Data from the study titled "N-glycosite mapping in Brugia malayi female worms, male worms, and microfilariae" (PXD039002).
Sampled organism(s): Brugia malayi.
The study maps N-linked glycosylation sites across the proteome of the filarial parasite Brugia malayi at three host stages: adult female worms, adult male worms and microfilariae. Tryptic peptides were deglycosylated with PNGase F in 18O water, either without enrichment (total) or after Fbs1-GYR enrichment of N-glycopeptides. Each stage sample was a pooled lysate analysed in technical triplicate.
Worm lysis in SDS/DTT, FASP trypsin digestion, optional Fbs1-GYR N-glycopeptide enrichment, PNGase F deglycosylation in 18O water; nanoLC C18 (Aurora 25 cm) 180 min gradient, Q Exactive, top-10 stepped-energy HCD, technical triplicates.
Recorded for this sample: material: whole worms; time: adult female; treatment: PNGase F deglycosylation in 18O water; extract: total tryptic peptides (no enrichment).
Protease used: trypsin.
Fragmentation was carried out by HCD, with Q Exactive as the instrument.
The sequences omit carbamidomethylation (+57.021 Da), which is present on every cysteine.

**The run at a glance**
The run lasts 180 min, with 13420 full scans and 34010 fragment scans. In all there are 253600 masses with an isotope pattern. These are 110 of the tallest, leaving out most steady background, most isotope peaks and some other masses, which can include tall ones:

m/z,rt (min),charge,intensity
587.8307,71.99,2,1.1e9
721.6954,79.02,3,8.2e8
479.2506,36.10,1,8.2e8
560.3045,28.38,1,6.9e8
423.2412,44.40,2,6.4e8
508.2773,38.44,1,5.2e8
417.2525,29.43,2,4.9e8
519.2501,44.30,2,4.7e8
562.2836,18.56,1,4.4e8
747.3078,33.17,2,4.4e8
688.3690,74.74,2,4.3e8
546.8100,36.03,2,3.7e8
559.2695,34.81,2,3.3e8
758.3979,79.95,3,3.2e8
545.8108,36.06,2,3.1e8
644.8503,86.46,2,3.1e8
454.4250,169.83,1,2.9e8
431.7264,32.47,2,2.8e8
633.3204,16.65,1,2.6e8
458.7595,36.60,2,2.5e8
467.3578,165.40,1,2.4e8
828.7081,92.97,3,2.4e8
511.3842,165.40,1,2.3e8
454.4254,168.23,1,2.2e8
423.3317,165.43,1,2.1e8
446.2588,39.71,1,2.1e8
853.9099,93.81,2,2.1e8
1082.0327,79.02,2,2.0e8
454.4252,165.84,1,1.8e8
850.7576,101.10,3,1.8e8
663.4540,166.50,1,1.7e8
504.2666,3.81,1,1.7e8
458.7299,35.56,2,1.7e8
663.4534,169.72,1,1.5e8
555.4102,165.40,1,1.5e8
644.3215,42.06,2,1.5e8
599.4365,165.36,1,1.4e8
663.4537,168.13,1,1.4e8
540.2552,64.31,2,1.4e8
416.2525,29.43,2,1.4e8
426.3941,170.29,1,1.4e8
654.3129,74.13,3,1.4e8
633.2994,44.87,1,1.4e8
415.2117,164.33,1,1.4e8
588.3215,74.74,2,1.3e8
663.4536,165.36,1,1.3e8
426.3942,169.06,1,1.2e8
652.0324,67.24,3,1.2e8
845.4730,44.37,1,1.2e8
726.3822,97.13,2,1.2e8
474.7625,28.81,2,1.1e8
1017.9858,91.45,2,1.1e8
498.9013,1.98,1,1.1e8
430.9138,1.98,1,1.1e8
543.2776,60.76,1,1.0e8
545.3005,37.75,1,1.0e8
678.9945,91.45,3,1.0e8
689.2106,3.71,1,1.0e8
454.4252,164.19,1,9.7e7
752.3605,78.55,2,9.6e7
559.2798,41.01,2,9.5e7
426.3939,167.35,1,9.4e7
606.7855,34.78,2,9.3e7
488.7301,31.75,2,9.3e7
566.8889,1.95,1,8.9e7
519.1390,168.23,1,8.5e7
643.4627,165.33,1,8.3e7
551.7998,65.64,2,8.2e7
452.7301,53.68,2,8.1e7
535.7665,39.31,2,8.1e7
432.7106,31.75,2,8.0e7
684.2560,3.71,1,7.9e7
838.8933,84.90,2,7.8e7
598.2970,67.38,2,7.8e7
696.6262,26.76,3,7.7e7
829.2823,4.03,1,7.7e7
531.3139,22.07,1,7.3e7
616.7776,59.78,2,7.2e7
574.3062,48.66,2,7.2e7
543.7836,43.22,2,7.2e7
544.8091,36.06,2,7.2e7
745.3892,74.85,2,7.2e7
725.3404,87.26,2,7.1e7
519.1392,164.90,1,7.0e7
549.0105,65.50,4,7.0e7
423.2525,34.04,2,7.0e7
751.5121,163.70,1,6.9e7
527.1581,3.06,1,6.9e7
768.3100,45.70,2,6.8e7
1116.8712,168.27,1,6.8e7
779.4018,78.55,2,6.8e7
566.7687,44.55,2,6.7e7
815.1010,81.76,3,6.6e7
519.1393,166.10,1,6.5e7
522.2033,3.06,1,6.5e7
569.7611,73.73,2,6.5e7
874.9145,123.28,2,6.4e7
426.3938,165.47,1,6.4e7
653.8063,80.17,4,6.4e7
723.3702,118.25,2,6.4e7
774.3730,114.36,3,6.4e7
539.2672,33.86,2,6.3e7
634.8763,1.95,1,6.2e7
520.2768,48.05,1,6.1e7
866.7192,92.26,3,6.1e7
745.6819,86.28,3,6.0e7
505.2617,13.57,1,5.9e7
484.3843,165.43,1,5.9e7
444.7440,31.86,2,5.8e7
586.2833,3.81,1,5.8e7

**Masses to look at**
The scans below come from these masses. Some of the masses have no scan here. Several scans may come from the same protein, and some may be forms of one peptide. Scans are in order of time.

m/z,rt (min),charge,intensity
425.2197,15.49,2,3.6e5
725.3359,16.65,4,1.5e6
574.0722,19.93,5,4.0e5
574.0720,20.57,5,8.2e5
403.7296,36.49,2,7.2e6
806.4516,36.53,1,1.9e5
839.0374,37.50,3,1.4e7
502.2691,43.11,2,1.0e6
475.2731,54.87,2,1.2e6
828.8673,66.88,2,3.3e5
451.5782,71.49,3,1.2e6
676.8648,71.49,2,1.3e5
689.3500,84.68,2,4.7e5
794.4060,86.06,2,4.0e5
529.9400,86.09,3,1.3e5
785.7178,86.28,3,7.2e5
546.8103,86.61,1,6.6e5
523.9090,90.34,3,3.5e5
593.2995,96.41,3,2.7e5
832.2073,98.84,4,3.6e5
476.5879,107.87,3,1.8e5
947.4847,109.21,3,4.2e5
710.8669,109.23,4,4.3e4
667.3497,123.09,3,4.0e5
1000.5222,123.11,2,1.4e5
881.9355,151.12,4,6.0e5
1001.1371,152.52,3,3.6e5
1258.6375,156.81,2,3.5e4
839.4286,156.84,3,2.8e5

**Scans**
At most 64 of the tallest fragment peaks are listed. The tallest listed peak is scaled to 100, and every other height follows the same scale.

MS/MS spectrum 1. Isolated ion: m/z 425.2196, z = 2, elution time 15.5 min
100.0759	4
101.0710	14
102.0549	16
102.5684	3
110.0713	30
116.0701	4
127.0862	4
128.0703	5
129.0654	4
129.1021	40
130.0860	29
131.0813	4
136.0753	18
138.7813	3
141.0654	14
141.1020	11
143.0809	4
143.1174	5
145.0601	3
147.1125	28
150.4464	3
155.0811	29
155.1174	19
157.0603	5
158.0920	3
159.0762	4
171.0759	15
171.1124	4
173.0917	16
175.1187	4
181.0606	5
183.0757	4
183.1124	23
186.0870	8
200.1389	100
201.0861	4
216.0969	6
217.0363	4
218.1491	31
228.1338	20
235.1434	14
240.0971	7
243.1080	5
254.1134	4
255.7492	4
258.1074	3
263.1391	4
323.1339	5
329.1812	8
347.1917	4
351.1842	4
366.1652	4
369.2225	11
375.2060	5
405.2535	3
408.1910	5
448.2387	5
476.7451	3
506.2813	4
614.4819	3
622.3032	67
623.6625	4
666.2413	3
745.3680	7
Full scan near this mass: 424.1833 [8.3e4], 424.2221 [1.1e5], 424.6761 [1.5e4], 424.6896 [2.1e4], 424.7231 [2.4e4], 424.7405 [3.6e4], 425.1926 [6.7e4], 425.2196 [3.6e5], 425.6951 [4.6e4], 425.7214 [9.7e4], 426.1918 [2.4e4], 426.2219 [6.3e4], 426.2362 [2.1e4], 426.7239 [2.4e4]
Potential peptides: {"NLSSTEAK": 0.80}
From: BMA-UNC-112 (bma-unc-112, A0A0K0J7L2), if the peptide is right
Assignments:
ion	m/z
y1	147.11
y2	218.15
y3	347.19
y4	448.24
y6	622.30
b2	228.13
y1-18	129.10
y1-17	130.09
y3-18	329.18
a2	200.14
immonium E	102.05

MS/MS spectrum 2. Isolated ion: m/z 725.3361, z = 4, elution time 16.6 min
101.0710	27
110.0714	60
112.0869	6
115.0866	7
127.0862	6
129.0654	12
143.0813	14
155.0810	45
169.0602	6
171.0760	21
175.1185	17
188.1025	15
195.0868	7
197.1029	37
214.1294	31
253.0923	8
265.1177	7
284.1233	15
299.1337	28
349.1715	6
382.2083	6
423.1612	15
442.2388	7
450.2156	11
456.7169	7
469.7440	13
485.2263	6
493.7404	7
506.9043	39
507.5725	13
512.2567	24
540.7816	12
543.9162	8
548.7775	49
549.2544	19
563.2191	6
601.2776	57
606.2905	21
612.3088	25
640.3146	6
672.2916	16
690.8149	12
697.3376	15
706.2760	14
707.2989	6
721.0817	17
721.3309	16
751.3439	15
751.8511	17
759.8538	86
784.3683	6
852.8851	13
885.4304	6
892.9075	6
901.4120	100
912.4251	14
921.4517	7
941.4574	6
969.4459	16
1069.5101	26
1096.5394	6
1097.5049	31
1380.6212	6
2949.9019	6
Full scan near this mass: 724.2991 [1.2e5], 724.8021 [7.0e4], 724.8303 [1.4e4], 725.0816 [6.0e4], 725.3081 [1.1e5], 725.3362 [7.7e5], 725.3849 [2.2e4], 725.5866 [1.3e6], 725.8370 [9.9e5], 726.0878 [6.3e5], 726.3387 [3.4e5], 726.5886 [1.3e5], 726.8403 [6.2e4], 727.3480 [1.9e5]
Potential peptides: {"GRP[Oxidation]GQQGSQGQPGEP[Oxidation]GHDGTP[Oxidation]GRP[Oxidation]GPP[Oxidation]GR": 0.70}
From: Bm2854 (Bm2854, A0A0K0J7S1), if the peptide is right
Assignments:
ion	m/z
y1	175.12
y4	442.24
y6	612.31
y9^2	469.74
y11	1096.54
y11^2	548.78
y12^2	606.29
y13^3	450.22
y15^2	759.85
y15^3	506.90
y17^2	852.89
y18^2	901.41
y18^3	601.28
b2	214.13
b5	512.26
b6	640.31
b7	697.34
b7^2	349.17
b8	784.37
b9	912.43
b9^2	456.72
b10	969.45
b10^2	485.23
b11	1097.50
b11^2	549.25
b14	1380.62
b14^2	690.81
y9-17	921.45
y15-17^2	751.34
b2-17	197.10
a10	941.46
a11	1069.51
parent-17^4	721.08
internal PG-28	127.09
internal P[Oxidation]G-28	143.08
internal PG	155.08
internal P[Oxidation]G	171.08
internal GH	195.09
internal HD	253.09
internal PGE	284.12
internal P[Oxidation]GQ	299.13
internal P[Oxidation]GHD	423.16
immonium Q	101.07
immonium H	110.07
immonium R-17	112.09
parent-17^4+i	721.33
y15-17^2+i	751.85

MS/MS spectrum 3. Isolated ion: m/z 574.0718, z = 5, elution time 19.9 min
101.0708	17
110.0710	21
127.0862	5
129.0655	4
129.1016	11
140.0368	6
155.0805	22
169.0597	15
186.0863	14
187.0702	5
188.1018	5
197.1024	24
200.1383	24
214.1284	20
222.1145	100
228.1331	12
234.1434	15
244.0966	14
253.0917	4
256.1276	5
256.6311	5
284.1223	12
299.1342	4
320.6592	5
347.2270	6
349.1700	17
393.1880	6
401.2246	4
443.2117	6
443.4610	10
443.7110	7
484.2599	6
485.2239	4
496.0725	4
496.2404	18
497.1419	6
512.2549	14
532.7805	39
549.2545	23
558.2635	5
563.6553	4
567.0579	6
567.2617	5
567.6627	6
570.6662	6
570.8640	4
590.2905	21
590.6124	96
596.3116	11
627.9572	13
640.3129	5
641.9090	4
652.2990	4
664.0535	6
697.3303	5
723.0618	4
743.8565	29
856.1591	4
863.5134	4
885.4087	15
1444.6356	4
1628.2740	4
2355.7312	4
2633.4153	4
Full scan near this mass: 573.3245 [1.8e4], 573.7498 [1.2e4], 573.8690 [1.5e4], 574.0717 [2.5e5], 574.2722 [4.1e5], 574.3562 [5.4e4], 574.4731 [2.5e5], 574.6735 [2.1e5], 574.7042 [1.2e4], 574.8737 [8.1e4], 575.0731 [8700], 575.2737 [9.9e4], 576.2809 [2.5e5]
Potential peptides: {"GRP[Oxidation]GQQGSQGQPGEP[Oxidation]GHDGTPGRP[Oxidation]GPPGR": 0.20, "GRP[Oxidation]GQQGSQGQPGEP[Oxidation]GHDGTPGRPGPP[Oxidation]GR": 0.20}
From: Bm2854 (Bm2854, A0A0K0J7S1), if the peptide is right
Assignments (top candidate):
ion	m/z
y6	596.31
y11^2	532.78
y12^2	590.29
y15^2	743.86
y15^3	496.24
y17^3	558.26
y18^2	885.41
y18^3	590.61
y20^3	652.30
b2	214.13
b5	512.25
b5^2	256.63
b6	640.31
b6^2	320.66
b7	697.33
b7^2	349.17
b10^2	485.22
b11^2	549.25
b2-17	197.10
a5	484.26
parent-17^5	570.67
internal PG-28	127.09
internal PG	155.08
internal GE-18	169.06
internal GQ	186.09
internal GE	187.07
internal HD	253.09
internal GTP	256.13
internal PGE	284.12
internal P[Oxidation]GQ	299.13
immonium Q	101.07
immonium H	110.07
parent-17^5+i	570.86

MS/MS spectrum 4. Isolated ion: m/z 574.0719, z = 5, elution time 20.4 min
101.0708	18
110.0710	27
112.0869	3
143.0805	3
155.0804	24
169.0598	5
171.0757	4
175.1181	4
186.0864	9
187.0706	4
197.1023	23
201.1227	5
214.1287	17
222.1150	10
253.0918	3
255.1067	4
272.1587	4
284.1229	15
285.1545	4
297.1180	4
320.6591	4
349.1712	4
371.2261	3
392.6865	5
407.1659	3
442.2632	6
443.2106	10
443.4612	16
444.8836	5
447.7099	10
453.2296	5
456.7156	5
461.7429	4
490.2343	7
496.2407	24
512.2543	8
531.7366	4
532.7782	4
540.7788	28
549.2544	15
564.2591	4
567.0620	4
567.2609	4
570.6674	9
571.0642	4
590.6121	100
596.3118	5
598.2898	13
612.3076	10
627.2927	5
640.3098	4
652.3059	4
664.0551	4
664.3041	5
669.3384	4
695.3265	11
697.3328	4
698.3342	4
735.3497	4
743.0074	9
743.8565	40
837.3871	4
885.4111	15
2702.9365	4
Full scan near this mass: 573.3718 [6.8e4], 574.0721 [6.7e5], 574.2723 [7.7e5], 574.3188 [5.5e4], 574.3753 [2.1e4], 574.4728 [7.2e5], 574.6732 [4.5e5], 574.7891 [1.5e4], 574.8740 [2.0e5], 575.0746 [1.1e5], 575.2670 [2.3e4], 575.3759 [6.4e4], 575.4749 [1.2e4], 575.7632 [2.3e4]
Potential peptides: {"GRP[Oxidation]GQQGSQGQPGEPGHDGTP[Oxidation]GRP[Oxidation]GPPGR": 0.25, "GRP[Oxidation]GQQGSQGQPGEPGHDGTP[Oxidation]GRPGPP[Oxidation]GR": 0.25, "GRP[Oxidation]GQQGSQGQPGEPGHDGTPGRP[Oxidation]GPP[Oxidation]GR": 0.20}
From: Bm2854 (Bm2854, A0A0K0J7S1), if the peptide is right
Assignments (top candidate):
ion	m/z
y1	175.12
y6	596.31
y9^2	461.74
y11^2	540.78
y12^2	598.29
y13^3	444.88
y14^2	695.33
y15^2	743.86
y15^3	496.24
y18^2	885.41
y18^3	590.61
y20^3	652.31
y23^3	743.01
b2	214.13
b5	512.25
b6	640.31
b6^2	320.66
b7	697.33
b7^2	349.17
b8^2	392.69
b9^2	456.72
b11^2	549.25
y9-17^2	453.23
y15-17^2	735.35
b2-17	197.10
b9-18^2	447.71
a7	669.34
parent-17^5	570.67
internal P[Oxidation]G-28	143.08
internal PG	155.08
internal GE-18	169.06
internal P[Oxidation]G	171.08
internal GQ	186.09
internal GE	187.07
internal HD	253.09
internal PGE	284.12
internal PGHD	407.17
immonium Q	101.07
immonium H	110.07
immonium R-17	112.09

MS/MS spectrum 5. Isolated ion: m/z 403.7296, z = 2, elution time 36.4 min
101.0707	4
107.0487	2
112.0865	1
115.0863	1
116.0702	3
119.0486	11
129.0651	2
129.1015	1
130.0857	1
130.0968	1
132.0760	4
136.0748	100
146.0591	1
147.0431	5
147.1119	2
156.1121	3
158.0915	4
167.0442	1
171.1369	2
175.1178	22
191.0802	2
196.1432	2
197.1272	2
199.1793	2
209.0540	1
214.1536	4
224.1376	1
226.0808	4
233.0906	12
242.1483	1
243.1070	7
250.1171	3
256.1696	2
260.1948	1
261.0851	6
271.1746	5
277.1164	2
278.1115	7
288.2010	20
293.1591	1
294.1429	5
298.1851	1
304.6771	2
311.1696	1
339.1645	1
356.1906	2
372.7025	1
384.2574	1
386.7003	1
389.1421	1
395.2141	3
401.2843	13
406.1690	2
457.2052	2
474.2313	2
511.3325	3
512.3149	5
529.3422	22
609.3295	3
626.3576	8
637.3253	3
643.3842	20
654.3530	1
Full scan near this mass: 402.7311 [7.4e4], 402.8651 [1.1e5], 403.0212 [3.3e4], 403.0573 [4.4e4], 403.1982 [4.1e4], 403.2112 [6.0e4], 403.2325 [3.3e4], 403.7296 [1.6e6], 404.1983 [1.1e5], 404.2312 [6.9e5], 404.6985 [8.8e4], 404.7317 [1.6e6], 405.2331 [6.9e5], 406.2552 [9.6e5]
Potential peptides: {"GGYGAIIR": 0.95}
From: Actin-related protein 2/3 complex subunit 5 (Bm5034, A0A0K0JH90)
Assignments:
ion	m/z
y1	175.12
y2	288.20
y3	401.28
y5	529.34
b3	278.11
b5	406.17
y1-17	158.09
y2-17	271.17
y3-17	384.26
y5-17	512.31
a3	250.12
parent-17^2	395.21
internal GA-28	101.07
internal GA	129.07
internal GAI	242.15
immonium R-17	112.09
immonium Y	136.07

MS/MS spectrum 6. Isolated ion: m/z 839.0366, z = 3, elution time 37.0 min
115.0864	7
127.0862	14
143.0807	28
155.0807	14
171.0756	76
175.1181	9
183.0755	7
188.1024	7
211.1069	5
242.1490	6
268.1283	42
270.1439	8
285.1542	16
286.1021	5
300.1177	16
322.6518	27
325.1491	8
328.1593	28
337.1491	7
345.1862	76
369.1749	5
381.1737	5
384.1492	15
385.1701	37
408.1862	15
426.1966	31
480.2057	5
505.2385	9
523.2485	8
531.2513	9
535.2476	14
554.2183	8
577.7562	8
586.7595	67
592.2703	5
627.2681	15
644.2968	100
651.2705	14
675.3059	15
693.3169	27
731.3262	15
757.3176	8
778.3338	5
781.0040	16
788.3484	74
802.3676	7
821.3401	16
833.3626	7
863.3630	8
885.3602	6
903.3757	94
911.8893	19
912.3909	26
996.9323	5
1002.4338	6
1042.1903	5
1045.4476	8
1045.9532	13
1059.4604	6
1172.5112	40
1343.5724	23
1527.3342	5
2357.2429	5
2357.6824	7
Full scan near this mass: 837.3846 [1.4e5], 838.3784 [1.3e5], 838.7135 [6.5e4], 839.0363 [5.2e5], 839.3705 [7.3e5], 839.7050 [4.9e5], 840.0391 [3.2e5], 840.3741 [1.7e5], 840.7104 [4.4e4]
Potential peptides: {"TGPP[Oxidation]GPP[Oxidation]GPP[Oxidation]GPDGNP[Oxidation]GVDGSP[Oxidation]GEP[Oxidation]GR": 0.65}
From: Bm9729, isoform a (Bm9729, A0A0K0K0A3), if the peptide is right
Assignments:
ion	m/z
y1	175.12
y3	345.19
y5	531.25
y6	644.30
y6^2	322.65
y7	731.33
y8	788.35
y9	903.38
y10	1002.43
y11	1059.46
y12^2	586.76
y16^2	778.33
y18^2	863.36
y19^2	911.89
y21^2	996.93
y22^2	1045.45
b4	369.17
b5	426.20
b6	523.25
b8	693.32
b13	1172.51
b15	1343.57
y3-17	328.16
y6-17	627.27
y9-18	885.36
y12-18^2	577.76
b5-18	408.19
b6-18	505.24
b8-18	675.31
parent-17^3	833.36
internal GP-28	127.09
internal P[Oxidation]G-28	143.08
internal GP	155.08
internal P[Oxidation]G	171.08
internal PP[Oxidation]	211.11
internal GPP[Oxidation]	268.13
internal P[Oxidation]GV	270.14
internal P[Oxidation]GE	300.12
internal GPP[Oxidation]G	325.15
internal P[Oxidation]GPP[Oxidation]	381.17
internal PDGN	384.15
internal P[Oxidation]GVD	385.17
internal PP[Oxidation]GPD	480.21
internal PP[Oxidation]GPP[Oxidation]G	535.25
internal P[Oxidation]GPDGN	554.22
y19^2+i	912.39
y22^2+i	1045.95

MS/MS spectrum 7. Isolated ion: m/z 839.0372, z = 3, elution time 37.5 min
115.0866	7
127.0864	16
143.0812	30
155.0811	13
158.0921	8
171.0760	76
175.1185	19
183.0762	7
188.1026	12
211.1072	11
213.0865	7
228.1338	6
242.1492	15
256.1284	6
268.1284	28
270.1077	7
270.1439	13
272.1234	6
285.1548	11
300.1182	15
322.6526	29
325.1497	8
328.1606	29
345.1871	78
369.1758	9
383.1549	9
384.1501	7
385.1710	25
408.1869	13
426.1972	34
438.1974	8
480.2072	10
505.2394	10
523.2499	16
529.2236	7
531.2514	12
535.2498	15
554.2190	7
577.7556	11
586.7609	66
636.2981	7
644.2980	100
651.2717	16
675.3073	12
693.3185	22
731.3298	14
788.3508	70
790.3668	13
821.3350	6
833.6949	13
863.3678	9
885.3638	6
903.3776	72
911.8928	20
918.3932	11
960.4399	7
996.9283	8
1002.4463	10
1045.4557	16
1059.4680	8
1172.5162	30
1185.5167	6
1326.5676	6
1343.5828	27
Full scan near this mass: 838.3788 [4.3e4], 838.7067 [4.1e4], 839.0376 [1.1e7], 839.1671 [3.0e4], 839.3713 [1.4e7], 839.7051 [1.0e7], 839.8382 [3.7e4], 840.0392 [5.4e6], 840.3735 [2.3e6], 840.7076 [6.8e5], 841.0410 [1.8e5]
Potential peptides: {"TGPP[Oxidation]GPP[Oxidation]GPP[Oxidation]GPDGNP[Oxidation]GVDGSP[Oxidation]GEP[Oxidation]GR": 0.65}
From: Bm9729, isoform a (Bm9729, A0A0K0K0A3), if the peptide is right
Assignments:
ion	m/z
y1	175.12
y3	345.19
y5	531.25
y6	644.30
y6^2	322.65
y7	731.33
y8	788.35
y9	903.38
y10	1002.45
y11	1059.47
y12^2	586.76
y18^2	863.37
y19^2	911.89
y21^2	996.93
y22^2	1045.46
b3	256.13
b4	369.18
b5	426.20
b6	523.25
b7	636.30
b8	693.32
b9	790.37
b11	960.44
b13	1172.52
b15	1343.58
y1-17	158.09
y3-17	328.16
y9-18	885.36
y12-18^2	577.76
b5-18	408.19
b6-18	505.24
b8-18	675.31
b15-17	1326.57
a3	228.13
internal GP-28	127.09
internal P[Oxidation]G-28	143.08
internal GP	155.08
internal P[Oxidation]G	171.08
internal PP[Oxidation]	211.11
internal PD	213.09
internal GPP[Oxidation]	268.13
internal GPD	270.11
internal P[Oxidation]GV	270.14
internal GVD	272.12
internal P[Oxidation]GE	300.12
internal GPP[Oxidation]G	325.15
internal P[Oxidation]GPD	383.15
internal PDGN	384.15
internal P[Oxidation]GVD	385.17
internal P[Oxidation]GPP[Oxidation]G	438.20
internal PP[Oxidation]GPD	480.21
internal P[Oxidation]GVDGS	529.22
internal PP[Oxidation]GPP[Oxidation]G	535.25
internal P[Oxidation]GPDGN	554.22

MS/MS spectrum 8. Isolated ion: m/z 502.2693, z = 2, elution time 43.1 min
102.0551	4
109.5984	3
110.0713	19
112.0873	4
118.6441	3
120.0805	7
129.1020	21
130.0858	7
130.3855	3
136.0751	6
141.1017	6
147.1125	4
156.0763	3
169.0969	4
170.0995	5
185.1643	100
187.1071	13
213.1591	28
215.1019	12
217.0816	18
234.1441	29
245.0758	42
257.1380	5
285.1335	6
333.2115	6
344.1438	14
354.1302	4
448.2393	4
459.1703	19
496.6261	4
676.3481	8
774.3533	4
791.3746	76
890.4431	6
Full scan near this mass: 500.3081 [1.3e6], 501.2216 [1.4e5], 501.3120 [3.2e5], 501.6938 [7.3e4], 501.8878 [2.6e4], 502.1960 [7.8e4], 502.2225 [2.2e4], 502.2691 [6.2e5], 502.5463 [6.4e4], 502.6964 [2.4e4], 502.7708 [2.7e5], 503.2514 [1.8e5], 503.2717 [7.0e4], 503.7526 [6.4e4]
Potential peptides: {"LVDEVDVSK": 0.99}
From: BMA-UNC-112 (bma-unc-112, A0A0K0J7L2)
Assignments:
ion	m/z
y1	147.11
y2	234.14
y3	333.21
y4	448.24
y6	676.35
y7	791.37
y8	890.44
b2	213.16
y1-18	129.10
y1-17	130.09
y7-17	774.35
a2	185.16
internal VS-18	169.10
internal VS	187.11
internal VD	215.10
internal DE-28	217.08
internal DE	245.08
internal VDE	344.14
internal DEVD	459.17
immonium E	102.06

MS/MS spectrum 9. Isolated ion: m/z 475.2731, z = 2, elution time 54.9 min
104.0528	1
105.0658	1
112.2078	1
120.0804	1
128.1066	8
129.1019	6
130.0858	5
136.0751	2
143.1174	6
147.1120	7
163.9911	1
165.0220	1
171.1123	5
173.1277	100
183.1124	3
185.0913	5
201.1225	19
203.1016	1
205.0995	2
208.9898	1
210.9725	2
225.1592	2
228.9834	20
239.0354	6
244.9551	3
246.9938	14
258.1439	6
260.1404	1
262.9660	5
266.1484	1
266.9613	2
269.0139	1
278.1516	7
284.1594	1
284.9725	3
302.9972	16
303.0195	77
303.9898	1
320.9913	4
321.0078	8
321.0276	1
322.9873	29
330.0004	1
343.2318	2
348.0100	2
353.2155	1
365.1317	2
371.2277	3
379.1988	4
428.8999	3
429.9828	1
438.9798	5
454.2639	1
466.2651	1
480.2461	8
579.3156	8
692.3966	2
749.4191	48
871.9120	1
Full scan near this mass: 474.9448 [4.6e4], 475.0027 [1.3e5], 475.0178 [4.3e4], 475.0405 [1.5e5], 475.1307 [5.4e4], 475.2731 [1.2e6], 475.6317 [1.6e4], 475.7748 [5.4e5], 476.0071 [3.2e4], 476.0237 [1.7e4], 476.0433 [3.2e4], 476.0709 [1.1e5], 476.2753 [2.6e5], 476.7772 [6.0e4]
Potential peptides: {"SIGLVTTMK": 0.99}
From: Pyruvate dehydrogenase E1 component subunit beta (A0A8L7TKC5)
Assignments:
ion	m/z
y1	147.11
y2	278.15
y3	379.20
y4	480.25
y5	579.32
y6	692.40
y7	749.42
b2	201.12
b3	258.14
b4	371.23
y1-18	129.10
y1-17	130.09
y2-18	260.14
b2-18	183.11
b4-18	353.22
a2	173.13
a4	343.23
parent-18^2	466.27
internal IG-28	143.12
internal IG	171.11
internal TT-18	185.09
internal TT	203.10
immonium M	104.05

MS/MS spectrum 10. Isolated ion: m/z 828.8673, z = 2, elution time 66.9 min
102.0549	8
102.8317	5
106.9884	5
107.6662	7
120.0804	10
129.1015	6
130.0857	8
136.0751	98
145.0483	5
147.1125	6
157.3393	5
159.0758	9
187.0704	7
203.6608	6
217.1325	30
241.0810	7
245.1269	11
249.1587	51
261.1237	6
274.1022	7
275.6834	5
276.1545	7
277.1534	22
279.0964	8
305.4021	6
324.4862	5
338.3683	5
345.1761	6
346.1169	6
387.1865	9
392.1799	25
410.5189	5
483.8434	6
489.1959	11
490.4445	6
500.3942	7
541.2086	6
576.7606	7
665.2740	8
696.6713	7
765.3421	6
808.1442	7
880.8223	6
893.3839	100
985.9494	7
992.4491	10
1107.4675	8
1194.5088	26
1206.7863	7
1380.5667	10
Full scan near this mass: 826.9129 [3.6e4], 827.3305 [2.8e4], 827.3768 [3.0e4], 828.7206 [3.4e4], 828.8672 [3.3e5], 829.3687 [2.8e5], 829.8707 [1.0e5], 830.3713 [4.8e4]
Potential peptides: {"IYDASDVPFEDEEK": 0.99}
From: PlsC domain-containing protein (A0A5S6PEC2)
Assignments:
ion	m/z
y1	147.11
y2	276.15
y7	893.38
y8	992.45
y9	1107.47
y10	1194.51
y12	1380.57
b2	277.15
b3	392.18
b6	665.27
y1-18	129.10
y1-17	130.09
y3-18	387.19
a2	249.16
internal AS	159.08
internal DA	187.07
internal PF-28	217.13
internal PF	245.13
internal DAS	274.10
internal YD	279.10
internal PFED	489.20
immonium E	102.05
immonium F	120.08
immonium Y	136.08

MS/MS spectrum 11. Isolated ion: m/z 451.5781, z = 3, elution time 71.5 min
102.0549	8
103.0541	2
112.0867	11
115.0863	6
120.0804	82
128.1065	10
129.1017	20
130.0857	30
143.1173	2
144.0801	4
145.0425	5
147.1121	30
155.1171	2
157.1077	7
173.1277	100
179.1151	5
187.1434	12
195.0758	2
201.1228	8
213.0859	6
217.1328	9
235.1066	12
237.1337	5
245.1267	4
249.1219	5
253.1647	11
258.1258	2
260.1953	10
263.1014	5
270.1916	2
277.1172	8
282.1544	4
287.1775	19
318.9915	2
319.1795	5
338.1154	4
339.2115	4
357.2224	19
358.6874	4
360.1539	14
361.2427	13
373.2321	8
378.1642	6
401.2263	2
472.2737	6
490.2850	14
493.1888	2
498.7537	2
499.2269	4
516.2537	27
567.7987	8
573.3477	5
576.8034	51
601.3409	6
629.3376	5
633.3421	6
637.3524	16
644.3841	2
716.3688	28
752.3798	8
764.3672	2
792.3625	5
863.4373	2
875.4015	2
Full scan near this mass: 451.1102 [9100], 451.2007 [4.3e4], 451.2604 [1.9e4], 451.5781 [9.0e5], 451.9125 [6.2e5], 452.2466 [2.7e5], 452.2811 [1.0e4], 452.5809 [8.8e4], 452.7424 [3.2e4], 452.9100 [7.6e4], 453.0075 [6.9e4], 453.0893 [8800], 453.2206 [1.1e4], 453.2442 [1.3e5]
Potential peptides: {"SIRPFDFETIK": 0.99}
From: Pyruvate dehydrogenase E1 component subunit beta (A0A8L7TKC5)
Assignments:
ion	m/z
y1	147.11
y2	260.20
y3	361.24
y4	490.29
y5	637.35
y5^2	319.18
y6	752.38
y8^2	498.75
y9^2	576.80
y10^2	633.34
b2	201.12
b3	357.22
b3^2	179.12
b5	601.34
b6	716.37
b6^2	358.69
b7	863.44
y1-18	129.10
y1-17	130.09
y4-18	472.27
y4-17^2	237.13
y9-18^2	567.80
b3-18	339.21
a2	173.13
a5	573.35
internal PF-28	217.13
internal FD-28	235.11
internal PF	245.13
internal FE-28	249.12
internal FD	263.10
internal IR	270.19
internal FE	277.12
internal PFD	360.15
internal FET	378.16
internal RPF	401.23
internal DFET	493.19
internal RPFD	516.25
immonium E	102.05
immonium R-17	112.09
immonium F	120.08

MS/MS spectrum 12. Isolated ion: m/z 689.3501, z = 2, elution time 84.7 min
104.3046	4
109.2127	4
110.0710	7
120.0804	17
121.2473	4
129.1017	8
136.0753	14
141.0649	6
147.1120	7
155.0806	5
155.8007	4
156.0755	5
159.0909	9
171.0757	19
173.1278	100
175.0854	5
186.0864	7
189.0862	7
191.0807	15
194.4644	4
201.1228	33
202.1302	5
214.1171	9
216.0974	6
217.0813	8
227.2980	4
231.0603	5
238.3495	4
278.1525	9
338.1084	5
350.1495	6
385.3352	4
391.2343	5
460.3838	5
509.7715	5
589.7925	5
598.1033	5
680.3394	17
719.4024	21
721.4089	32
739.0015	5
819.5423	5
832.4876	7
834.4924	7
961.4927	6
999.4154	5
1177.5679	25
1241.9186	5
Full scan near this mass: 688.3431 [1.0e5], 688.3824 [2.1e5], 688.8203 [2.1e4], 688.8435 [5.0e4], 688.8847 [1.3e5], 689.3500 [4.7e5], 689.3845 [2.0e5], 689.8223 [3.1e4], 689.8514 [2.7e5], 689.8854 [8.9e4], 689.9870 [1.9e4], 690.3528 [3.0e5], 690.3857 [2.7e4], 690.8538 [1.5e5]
Potential peptides: {"SLTDDEVNLLMK": 0.90}
From: Actin-related protein 2/3 complex subunit 5 (Bm5034, A0A0K0JH90)
Assignments:
ion	m/z
y1	147.11
y2	278.15
y3	391.23
y8	961.49
y10	1177.57
b2	201.12
y1-18	129.10
a2	173.13
parent-18^2	680.34

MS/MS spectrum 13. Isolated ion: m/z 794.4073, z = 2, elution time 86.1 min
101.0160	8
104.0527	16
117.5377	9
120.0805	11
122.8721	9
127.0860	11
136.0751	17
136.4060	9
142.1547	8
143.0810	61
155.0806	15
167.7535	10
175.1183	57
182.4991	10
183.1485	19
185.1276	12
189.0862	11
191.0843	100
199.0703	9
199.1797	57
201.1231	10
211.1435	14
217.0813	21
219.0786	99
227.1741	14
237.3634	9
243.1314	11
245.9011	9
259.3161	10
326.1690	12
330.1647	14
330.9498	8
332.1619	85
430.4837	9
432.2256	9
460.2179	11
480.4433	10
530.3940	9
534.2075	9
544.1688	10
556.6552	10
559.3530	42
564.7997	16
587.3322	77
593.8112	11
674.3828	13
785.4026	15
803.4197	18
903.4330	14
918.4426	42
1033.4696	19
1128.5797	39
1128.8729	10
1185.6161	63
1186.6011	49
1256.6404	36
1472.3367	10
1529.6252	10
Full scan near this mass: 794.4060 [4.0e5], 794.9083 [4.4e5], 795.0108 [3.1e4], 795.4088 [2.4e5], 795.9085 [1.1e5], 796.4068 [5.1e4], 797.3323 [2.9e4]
Potential peptides: {"SMLAGPLDEDTGIIR": 0.99}
From: Coronin (bma-cor-1, A0A0H5SBS4)
Assignments:
ion	m/z
y1	175.12
y5	559.35
y6	674.38
y7	803.42
y8	918.44
y10	1128.58
y10^2	564.80
y11	1185.62
y12	1256.64
b2	219.08
b3	332.16
b5	460.22
a2	191.08
a5	432.23
parent-18^2	785.40
internal GP-28	127.09
internal GP	155.08
internal PL-28	183.15
internal LA	185.13
internal DT-28	189.09
internal DT-18	199.07
internal II-28	199.18
internal PL	211.14
internal DT	217.08
internal II	227.17
internal PLD	326.17
immonium M	104.05

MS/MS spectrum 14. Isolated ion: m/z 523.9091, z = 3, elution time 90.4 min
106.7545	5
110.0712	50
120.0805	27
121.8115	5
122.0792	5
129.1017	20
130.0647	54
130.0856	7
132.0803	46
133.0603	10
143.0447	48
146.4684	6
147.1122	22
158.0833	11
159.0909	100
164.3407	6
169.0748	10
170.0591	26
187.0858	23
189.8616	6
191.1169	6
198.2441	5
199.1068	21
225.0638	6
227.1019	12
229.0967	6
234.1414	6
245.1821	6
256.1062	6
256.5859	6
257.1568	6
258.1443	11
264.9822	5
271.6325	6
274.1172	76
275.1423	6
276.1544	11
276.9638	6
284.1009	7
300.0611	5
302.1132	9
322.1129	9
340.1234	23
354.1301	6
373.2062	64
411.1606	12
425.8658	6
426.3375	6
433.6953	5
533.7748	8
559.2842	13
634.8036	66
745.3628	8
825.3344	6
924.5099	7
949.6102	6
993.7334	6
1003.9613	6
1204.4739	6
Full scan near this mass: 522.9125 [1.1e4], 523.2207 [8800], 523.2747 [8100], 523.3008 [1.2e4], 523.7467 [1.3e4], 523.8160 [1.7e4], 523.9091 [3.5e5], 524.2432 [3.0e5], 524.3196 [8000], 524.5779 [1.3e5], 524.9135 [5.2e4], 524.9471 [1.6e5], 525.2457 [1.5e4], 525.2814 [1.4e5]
Potential peptides: {"DWSDHALWWPEK": 0.98}
From: BMA-UNC-112 (bma-unc-112, A0A0K0J7L2)
Assignments:
ion	m/z
y1	147.11
y2	276.15
y3	373.21
y4	559.28
y5	745.36
y8^2	533.77
y10^2	634.80
b2	302.11
y1-18	129.10
y1-17	130.09
y2-18	258.14
y4-17^2	271.63
b2-18	284.10
a2	274.12
internal PE-28	199.11
internal PE	227.10
internal SDH-18	322.11
internal SDH	340.12
internal SDHA	411.16
immonium H	110.07
immonium W	159.09

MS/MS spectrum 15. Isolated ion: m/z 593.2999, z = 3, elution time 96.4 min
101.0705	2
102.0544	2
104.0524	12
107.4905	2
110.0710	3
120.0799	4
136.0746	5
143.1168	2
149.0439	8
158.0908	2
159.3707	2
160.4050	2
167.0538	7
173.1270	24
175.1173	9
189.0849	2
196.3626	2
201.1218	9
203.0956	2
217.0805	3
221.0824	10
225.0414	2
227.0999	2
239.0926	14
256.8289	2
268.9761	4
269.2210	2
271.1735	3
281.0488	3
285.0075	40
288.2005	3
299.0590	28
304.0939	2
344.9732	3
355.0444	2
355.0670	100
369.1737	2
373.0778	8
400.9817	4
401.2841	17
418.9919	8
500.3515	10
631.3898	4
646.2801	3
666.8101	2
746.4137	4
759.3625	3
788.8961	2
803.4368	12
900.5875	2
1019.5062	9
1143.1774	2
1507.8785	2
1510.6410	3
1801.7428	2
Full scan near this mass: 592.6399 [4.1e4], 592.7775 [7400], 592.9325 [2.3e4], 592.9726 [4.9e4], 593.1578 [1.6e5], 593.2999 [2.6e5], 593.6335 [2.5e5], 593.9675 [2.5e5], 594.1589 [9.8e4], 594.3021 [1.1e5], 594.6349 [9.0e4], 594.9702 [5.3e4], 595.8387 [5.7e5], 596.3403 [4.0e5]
Potential peptides: {"SLMEQGISEGDMVLLR": 0.99}
From: BMA-UNC-112 (bma-unc-112, A0A0K0J7L2)
Assignments:
ion	m/z
y1	175.12
y2	288.20
y3	401.28
y4	500.35
y5	631.39
y6	746.41
y7	803.44
y9	1019.51
b2	201.12
b6	646.28
b7	759.36
y1-17	158.09
y2-17	271.17
a2	173.13
internal GDM	304.09
immonium Q	101.07
immonium E	102.05
immonium M	104.05

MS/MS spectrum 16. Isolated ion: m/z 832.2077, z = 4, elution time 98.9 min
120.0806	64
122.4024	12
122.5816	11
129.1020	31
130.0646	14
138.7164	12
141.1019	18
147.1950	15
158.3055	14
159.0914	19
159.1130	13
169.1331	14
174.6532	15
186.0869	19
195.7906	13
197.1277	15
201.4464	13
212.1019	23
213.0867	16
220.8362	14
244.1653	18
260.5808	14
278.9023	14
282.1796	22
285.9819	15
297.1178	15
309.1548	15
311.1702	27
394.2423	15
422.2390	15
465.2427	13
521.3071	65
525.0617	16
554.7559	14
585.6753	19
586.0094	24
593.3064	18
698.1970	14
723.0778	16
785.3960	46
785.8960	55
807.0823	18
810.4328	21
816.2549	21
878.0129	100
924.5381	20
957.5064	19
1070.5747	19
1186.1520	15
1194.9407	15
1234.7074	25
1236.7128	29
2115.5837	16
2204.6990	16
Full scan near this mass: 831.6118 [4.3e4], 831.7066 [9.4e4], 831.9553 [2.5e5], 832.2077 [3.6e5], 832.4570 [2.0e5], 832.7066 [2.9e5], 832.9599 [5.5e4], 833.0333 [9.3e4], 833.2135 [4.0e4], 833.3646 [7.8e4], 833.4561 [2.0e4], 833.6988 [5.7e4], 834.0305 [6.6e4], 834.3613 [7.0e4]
Potential peptides: {"VPALTAEQFIEGQNAPPNLVPVNPDAAVVKPK with an M+2 precursor": 0.90}
From: Coronin (bma-cor-1, A0A0H5SBS4)
Assignments:
ion	m/z
y2	244.17
y9	924.54
y12	1234.71
y17^2	878.01
y17^3	585.68
b2	197.13
b8	810.43
b9	957.51
b10	1070.57
y1-18	129.10
a2	169.13
internal PAL	282.18
internal PPN	309.15
internal PVN	311.17
internal PPNL	422.24
internal PPNLV	521.31
immonium F	120.08
y17^3+i	586.01

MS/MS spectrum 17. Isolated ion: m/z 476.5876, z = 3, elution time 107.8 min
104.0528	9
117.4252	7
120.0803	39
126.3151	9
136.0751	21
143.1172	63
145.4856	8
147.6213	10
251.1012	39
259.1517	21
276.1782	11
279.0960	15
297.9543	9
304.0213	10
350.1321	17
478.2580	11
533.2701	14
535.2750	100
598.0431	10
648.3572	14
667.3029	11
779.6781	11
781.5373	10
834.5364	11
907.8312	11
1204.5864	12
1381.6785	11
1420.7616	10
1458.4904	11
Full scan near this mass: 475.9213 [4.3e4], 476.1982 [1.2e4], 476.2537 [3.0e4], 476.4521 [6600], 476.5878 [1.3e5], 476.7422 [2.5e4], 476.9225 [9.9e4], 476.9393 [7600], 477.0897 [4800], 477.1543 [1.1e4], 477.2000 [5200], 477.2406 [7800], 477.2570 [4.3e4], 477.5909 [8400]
Potential peptides: unidentified

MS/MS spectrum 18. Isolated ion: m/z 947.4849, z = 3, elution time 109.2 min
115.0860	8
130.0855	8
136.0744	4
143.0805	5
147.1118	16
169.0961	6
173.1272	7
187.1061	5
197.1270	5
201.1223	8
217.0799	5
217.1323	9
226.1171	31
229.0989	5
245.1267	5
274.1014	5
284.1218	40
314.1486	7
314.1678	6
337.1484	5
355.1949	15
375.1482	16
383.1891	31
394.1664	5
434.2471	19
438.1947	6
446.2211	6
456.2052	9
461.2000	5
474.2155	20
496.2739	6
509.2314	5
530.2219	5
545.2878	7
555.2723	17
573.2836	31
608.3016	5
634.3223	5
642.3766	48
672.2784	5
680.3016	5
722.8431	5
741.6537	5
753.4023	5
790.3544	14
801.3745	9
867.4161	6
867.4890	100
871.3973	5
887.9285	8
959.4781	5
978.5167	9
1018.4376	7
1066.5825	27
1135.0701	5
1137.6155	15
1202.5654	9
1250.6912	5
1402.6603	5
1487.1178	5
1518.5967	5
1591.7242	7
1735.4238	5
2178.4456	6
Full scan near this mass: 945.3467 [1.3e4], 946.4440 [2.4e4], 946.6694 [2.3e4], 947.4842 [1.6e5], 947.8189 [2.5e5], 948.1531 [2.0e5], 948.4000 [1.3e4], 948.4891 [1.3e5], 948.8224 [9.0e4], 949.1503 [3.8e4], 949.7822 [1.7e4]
Potential peptides: {"VTGTDVPMPFSESLEIAAQPQPADVIK": 0.90}
From: Pyruvate dehydrogenase E1 component subunit beta (A0A8L7TKC5)
Assignments:
ion	m/z
y1	147.11
y6	642.38
y8	867.49
y8^2	434.25
y10	1066.58
y11	1137.62
y12	1250.69
b2	201.12
b5	474.22
b6	573.28
b8	801.37
y1-17	130.09
y7-17	753.40
y9-17	978.52
b5-18	456.21
b6-18	555.27
a2	173.13
a5	446.22
a6	545.29
internal AA-28	115.09
internal AA	143.08
internal PA	169.10
internal VP	197.13
internal TD	217.08
internal PF-28	217.13
internal QP	226.12
internal PM	229.10
internal PF	245.13
internal GTD	274.10
internal PAD	284.12
internal EIA	314.17
internal TGTD	375.15
internal PADV	383.19
internal PFSE	461.20
internal PADVI	496.27
internal PQPAD	509.23
internal PQPADV	608.30

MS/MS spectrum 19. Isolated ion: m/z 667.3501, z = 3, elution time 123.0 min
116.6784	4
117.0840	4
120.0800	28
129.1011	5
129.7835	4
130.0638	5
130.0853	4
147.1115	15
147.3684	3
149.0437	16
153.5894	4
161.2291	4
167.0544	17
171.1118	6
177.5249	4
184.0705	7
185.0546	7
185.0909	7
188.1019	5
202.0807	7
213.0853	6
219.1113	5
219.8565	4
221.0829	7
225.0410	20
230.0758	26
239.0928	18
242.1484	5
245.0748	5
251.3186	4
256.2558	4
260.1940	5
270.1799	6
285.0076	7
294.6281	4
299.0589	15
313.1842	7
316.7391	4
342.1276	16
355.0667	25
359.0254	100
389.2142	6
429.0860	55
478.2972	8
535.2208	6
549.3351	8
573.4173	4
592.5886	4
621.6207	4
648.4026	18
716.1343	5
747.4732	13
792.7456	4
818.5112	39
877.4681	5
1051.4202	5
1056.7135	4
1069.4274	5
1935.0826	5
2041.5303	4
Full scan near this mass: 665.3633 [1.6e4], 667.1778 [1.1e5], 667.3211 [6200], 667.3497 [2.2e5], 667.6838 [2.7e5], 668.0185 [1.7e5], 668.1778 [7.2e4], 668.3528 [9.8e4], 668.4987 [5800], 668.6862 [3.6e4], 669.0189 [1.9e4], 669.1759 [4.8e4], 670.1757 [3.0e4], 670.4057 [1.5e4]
Potential peptides: {"NDPSPDEVNTIAVVAAFIK": 0.99}
From: Carbonic anhydrase (Bma-cah-5, A0A7I4KJ21)
Assignments:
ion	m/z
y1	147.11
y2	260.19
y4	478.30
y5	549.34
y6	648.40
y7	747.47
y8	818.51
b2	230.08
b10	1069.43
y1-18	129.10
y1-17	130.09
y17-17^2	877.47
b10-18	1051.42
a2	202.08
internal VAA	242.15
internal AVV	270.18
internal PDE	342.13
internal VAAF	389.21
immonium F	120.08

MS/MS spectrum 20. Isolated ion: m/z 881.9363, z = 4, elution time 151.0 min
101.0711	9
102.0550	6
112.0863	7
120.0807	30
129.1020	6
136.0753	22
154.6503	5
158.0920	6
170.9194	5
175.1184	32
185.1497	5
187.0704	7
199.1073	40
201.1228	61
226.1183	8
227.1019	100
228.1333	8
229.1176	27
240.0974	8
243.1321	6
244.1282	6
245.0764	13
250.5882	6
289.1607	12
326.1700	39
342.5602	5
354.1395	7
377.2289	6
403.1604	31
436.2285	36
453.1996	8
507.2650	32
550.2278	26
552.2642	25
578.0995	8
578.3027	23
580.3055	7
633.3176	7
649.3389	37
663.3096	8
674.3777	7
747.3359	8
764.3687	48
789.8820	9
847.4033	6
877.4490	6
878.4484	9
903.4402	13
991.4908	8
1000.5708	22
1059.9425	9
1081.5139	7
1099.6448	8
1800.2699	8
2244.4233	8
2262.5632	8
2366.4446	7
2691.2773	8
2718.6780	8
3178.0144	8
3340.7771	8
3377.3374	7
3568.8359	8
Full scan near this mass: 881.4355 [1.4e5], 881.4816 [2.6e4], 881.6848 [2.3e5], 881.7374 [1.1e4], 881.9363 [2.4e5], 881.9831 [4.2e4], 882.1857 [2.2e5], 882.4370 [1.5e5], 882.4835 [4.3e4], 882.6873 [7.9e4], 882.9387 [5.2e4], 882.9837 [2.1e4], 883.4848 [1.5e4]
Potential peptides: {"DLPEPEVPEKDDVDLLLDELEQNLDAAAFNR with an M+2 precursor": 0.90}
From: BMA-UNC-112 (bma-unc-112, A0A0K0J7L2)
Assignments:
ion	m/z
y1	175.12
y2	289.16
y3	436.23
y4	507.27
y5	578.30
y6	649.34
y7	764.37
y8	877.45
y9	991.49
b2	229.12
b3	326.17
b5	552.26
b19^2	1081.51
y1-17	158.09
y7-17	747.34
a2	201.12
internal DA	187.07
internal PE-28	199.11
internal PE	227.10
internal NL	228.13
internal EL	243.13
internal KD	244.13
internal DE	245.08
internal PEPE	453.20
immonium Q	101.07
immonium E	102.06
immonium R-17	112.09
immonium F	120.08
y8+i	878.45

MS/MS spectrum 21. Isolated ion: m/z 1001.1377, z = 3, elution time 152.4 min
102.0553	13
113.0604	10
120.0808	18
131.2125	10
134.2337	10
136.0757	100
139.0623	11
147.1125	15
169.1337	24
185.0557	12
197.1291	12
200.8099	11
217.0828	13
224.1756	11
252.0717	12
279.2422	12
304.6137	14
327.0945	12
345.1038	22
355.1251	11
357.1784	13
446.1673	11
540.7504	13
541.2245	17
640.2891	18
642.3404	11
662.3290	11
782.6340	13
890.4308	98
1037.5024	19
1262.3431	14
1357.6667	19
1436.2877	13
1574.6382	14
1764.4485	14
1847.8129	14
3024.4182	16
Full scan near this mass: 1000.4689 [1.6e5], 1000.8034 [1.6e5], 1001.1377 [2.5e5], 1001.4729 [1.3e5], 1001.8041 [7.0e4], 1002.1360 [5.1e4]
Potential peptides: {"DDNPVVMLENELLYSETFPMSDEALK with an M+2 precursor": 0.90}
From: Pyruvate dehydrogenase E1 component subunit beta (A0A8L7TKC5)
Assignments:
ion	m/z
y1	147.11
y6	662.33
y8	890.43
y9	1037.50
b3	345.10
b5	541.22
b6	640.29
b3-18	327.09
internal PV-28	169.13
internal PV	197.13
internal SE	217.08
internal LEN	357.18
immonium E	102.06
immonium F	120.08
immonium Y	136.08

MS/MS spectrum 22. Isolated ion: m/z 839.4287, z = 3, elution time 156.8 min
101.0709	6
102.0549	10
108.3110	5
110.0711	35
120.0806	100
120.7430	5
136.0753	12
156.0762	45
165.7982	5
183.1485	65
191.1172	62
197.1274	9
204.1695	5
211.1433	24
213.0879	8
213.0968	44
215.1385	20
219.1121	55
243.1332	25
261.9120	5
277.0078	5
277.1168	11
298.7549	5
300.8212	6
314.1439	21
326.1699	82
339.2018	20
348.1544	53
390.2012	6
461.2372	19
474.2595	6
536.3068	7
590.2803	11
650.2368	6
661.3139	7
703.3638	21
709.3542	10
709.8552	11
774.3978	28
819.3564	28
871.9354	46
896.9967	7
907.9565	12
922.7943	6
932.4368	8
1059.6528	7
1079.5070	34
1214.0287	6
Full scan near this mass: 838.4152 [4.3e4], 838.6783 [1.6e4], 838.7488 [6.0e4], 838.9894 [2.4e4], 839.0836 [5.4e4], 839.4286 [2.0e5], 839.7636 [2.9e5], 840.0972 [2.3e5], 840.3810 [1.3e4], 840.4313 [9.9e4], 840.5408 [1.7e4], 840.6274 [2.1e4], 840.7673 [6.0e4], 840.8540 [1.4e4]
Potential peptides: {"AFEIEIAPLDPLQFLNYDLTGH": 0.99}
From: Carbonic anhydrase (Bma-cah-5, A0A7I4KJ21)
Assignments:
ion	m/z
y1	156.08
y2	213.10
y3	314.14
y7	819.36
y8	932.44
y9	1079.51
y12^2	709.35
y15^2	871.94
b2	219.11
b3	348.15
b4	461.24
b5	590.28
b6	703.36
b7	774.40
a2	191.12
internal PL-28	183.15
internal LT-18	197.13
internal PL	211.14
internal LT	215.14
internal EI	243.13
internal FE	277.12
internal PLD	326.17
internal PLQ	339.20
internal FEI	390.20
internal PLDPL	536.31
immonium Q	101.07
immonium E	102.05
immonium H	110.07
immonium F	120.08
immonium Y	136.08
y12^2+i	709.86

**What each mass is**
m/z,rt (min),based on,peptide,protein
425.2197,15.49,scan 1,NLSSTEAK (uncertain),"bma-unc-112, if the peptide is right"
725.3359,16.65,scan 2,GRP[Oxidation]GQQGSQGQPGEP[Oxidation]GHDGTP[Oxidation]GRP[Oxidation]GPP[Oxidation]GR (uncertain),"Bm2854 (A0A0K0J7S1), if the peptide is right"
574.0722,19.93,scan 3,GRP[Oxidation]GQQGSQGQPGEP[Oxidation]GHDGTPGRP[Oxidation]GPPGR (only a guess),"Bm2854 (A0A0K0J7S1), if the peptide is right"
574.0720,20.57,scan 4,GRP[Oxidation]GQQGSQGQPGEPGHDGTP[Oxidation]GRP[Oxidation]GPPGR (only a guess),"Bm2854 (A0A0K0J7S1), if the peptide is right"
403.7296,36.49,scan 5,GGYGAIIR,Actin-related protein 2/3 complex subunit 5 (A0A0K0JH90)
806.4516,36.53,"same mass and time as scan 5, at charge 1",GGYGAIIR,Actin-related protein 2/3 complex subunit 5 (A0A0K0JH90)
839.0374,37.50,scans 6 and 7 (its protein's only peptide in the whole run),TGPP[Oxidation]GPP[Oxidation]GPP[Oxidation]GPDGNP[Oxidation]GVDGSP[Oxidation]GEP[Oxidation]GR (uncertain),"Bm9729, isoform a (A0A0K0K0A3), if the peptide is right (rests on one peptide)"
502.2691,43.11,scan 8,LVDEVDVSK,bma-unc-112
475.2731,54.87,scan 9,SIGLVTTMK,Pyruvate dehydrogenase E1 component subunit beta (A0A8L7TKC5)
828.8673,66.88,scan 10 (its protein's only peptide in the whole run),IYDASDVPFEDEEK,PlsC domain-containing protein (A0A5S6PEC2) (rests on one peptide)
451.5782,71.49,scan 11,SIRPFDFETIK,Pyruvate dehydrogenase E1 component subunit beta (A0A8L7TKC5)
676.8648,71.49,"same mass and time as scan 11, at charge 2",SIRPFDFETIK,Pyruvate dehydrogenase E1 component subunit beta (A0A8L7TKC5)
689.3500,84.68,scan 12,SLTDDEVNLLMK,Actin-related protein 2/3 complex subunit 5 (A0A0K0JH90)
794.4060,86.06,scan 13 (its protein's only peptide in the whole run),SMLAGPLDEDTGIIR,bma-cor-1 (rests on one peptide)
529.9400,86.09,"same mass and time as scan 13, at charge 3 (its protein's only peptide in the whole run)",SMLAGPLDEDTGIIR,bma-cor-1 (rests on one peptide)
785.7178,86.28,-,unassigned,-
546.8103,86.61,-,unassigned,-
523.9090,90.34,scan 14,DWSDHALWWPEK,bma-unc-112
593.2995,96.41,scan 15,SLMEQGISEGDMVLLR,bma-unc-112
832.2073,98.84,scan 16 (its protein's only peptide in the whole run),VPALTAEQFIEGQNAPPNLVPVNPDAAVVKPK with an M+2 precursor,bma-cor-1 (rests on one peptide)
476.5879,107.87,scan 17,unassigned,-
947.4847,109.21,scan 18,VTGTDVPMPFSESLEIAAQPQPADVIK,Pyruvate dehydrogenase E1 component subunit beta (A0A8L7TKC5)
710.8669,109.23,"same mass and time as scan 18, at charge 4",VTGTDVPMPFSESLEIAAQPQPADVIK,Pyruvate dehydrogenase E1 component subunit beta (A0A8L7TKC5)
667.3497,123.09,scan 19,NDPSPDEVNTIAVVAAFIK,Bma-cah-5
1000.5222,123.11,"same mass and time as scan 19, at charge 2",NDPSPDEVNTIAVVAAFIK,Bma-cah-5
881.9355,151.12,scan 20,DLPEPEVPEKDDVDLLLDELEQNLDAAAFNR with an M+2 precursor,bma-unc-112
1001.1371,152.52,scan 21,DDNPVVMLENELLYSETFPMSDEALK with an M+2 precursor,Pyruvate dehydrogenase E1 component subunit beta (A0A8L7TKC5)
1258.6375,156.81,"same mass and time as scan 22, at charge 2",AFEIEIAPLDPLQFLNYDLTGH,Bma-cah-5
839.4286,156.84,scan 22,AFEIEIAPLDPLQFLNYDLTGH,Bma-cah-5

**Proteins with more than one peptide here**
- Scans 5 and 12: 2 peptides of Actin-related protein 2/3 complex subunit 5 (Bm5034, A0A0K0JH90). These scans cover residues 96-107 and 136-143 of its 151 residues.
- Scans 8, 14, 15 and 20: 4 peptides of BMA-UNC-112 (bma-unc-112, A0A0K0J7L2). These scans cover residues 45-65, 295-310 and 366-396 of its 717 residues. Scan 1 may belong here too.
- Scans 9, 11, 18 and 21: 4 peptides of Pyruvate dehydrogenase E1 component subunit beta (A0A8L7TKC5). These scans cover residues 190-215, 240-248, 267-277 and 322-348 of its 356 residues.
- Scans 13 and 16: 2 peptides of Coronin (bma-cor-1, A0A0H5SBS4). These scans cover residues 367-398 and 451-465 of its 601 residues.
- Scans 19 and 22: 2 peptides of Carbonic anhydrase (Bma-cah-5, A0A7I4KJ21). These scans cover residues 49-70 and 141-159 of its 302 residues.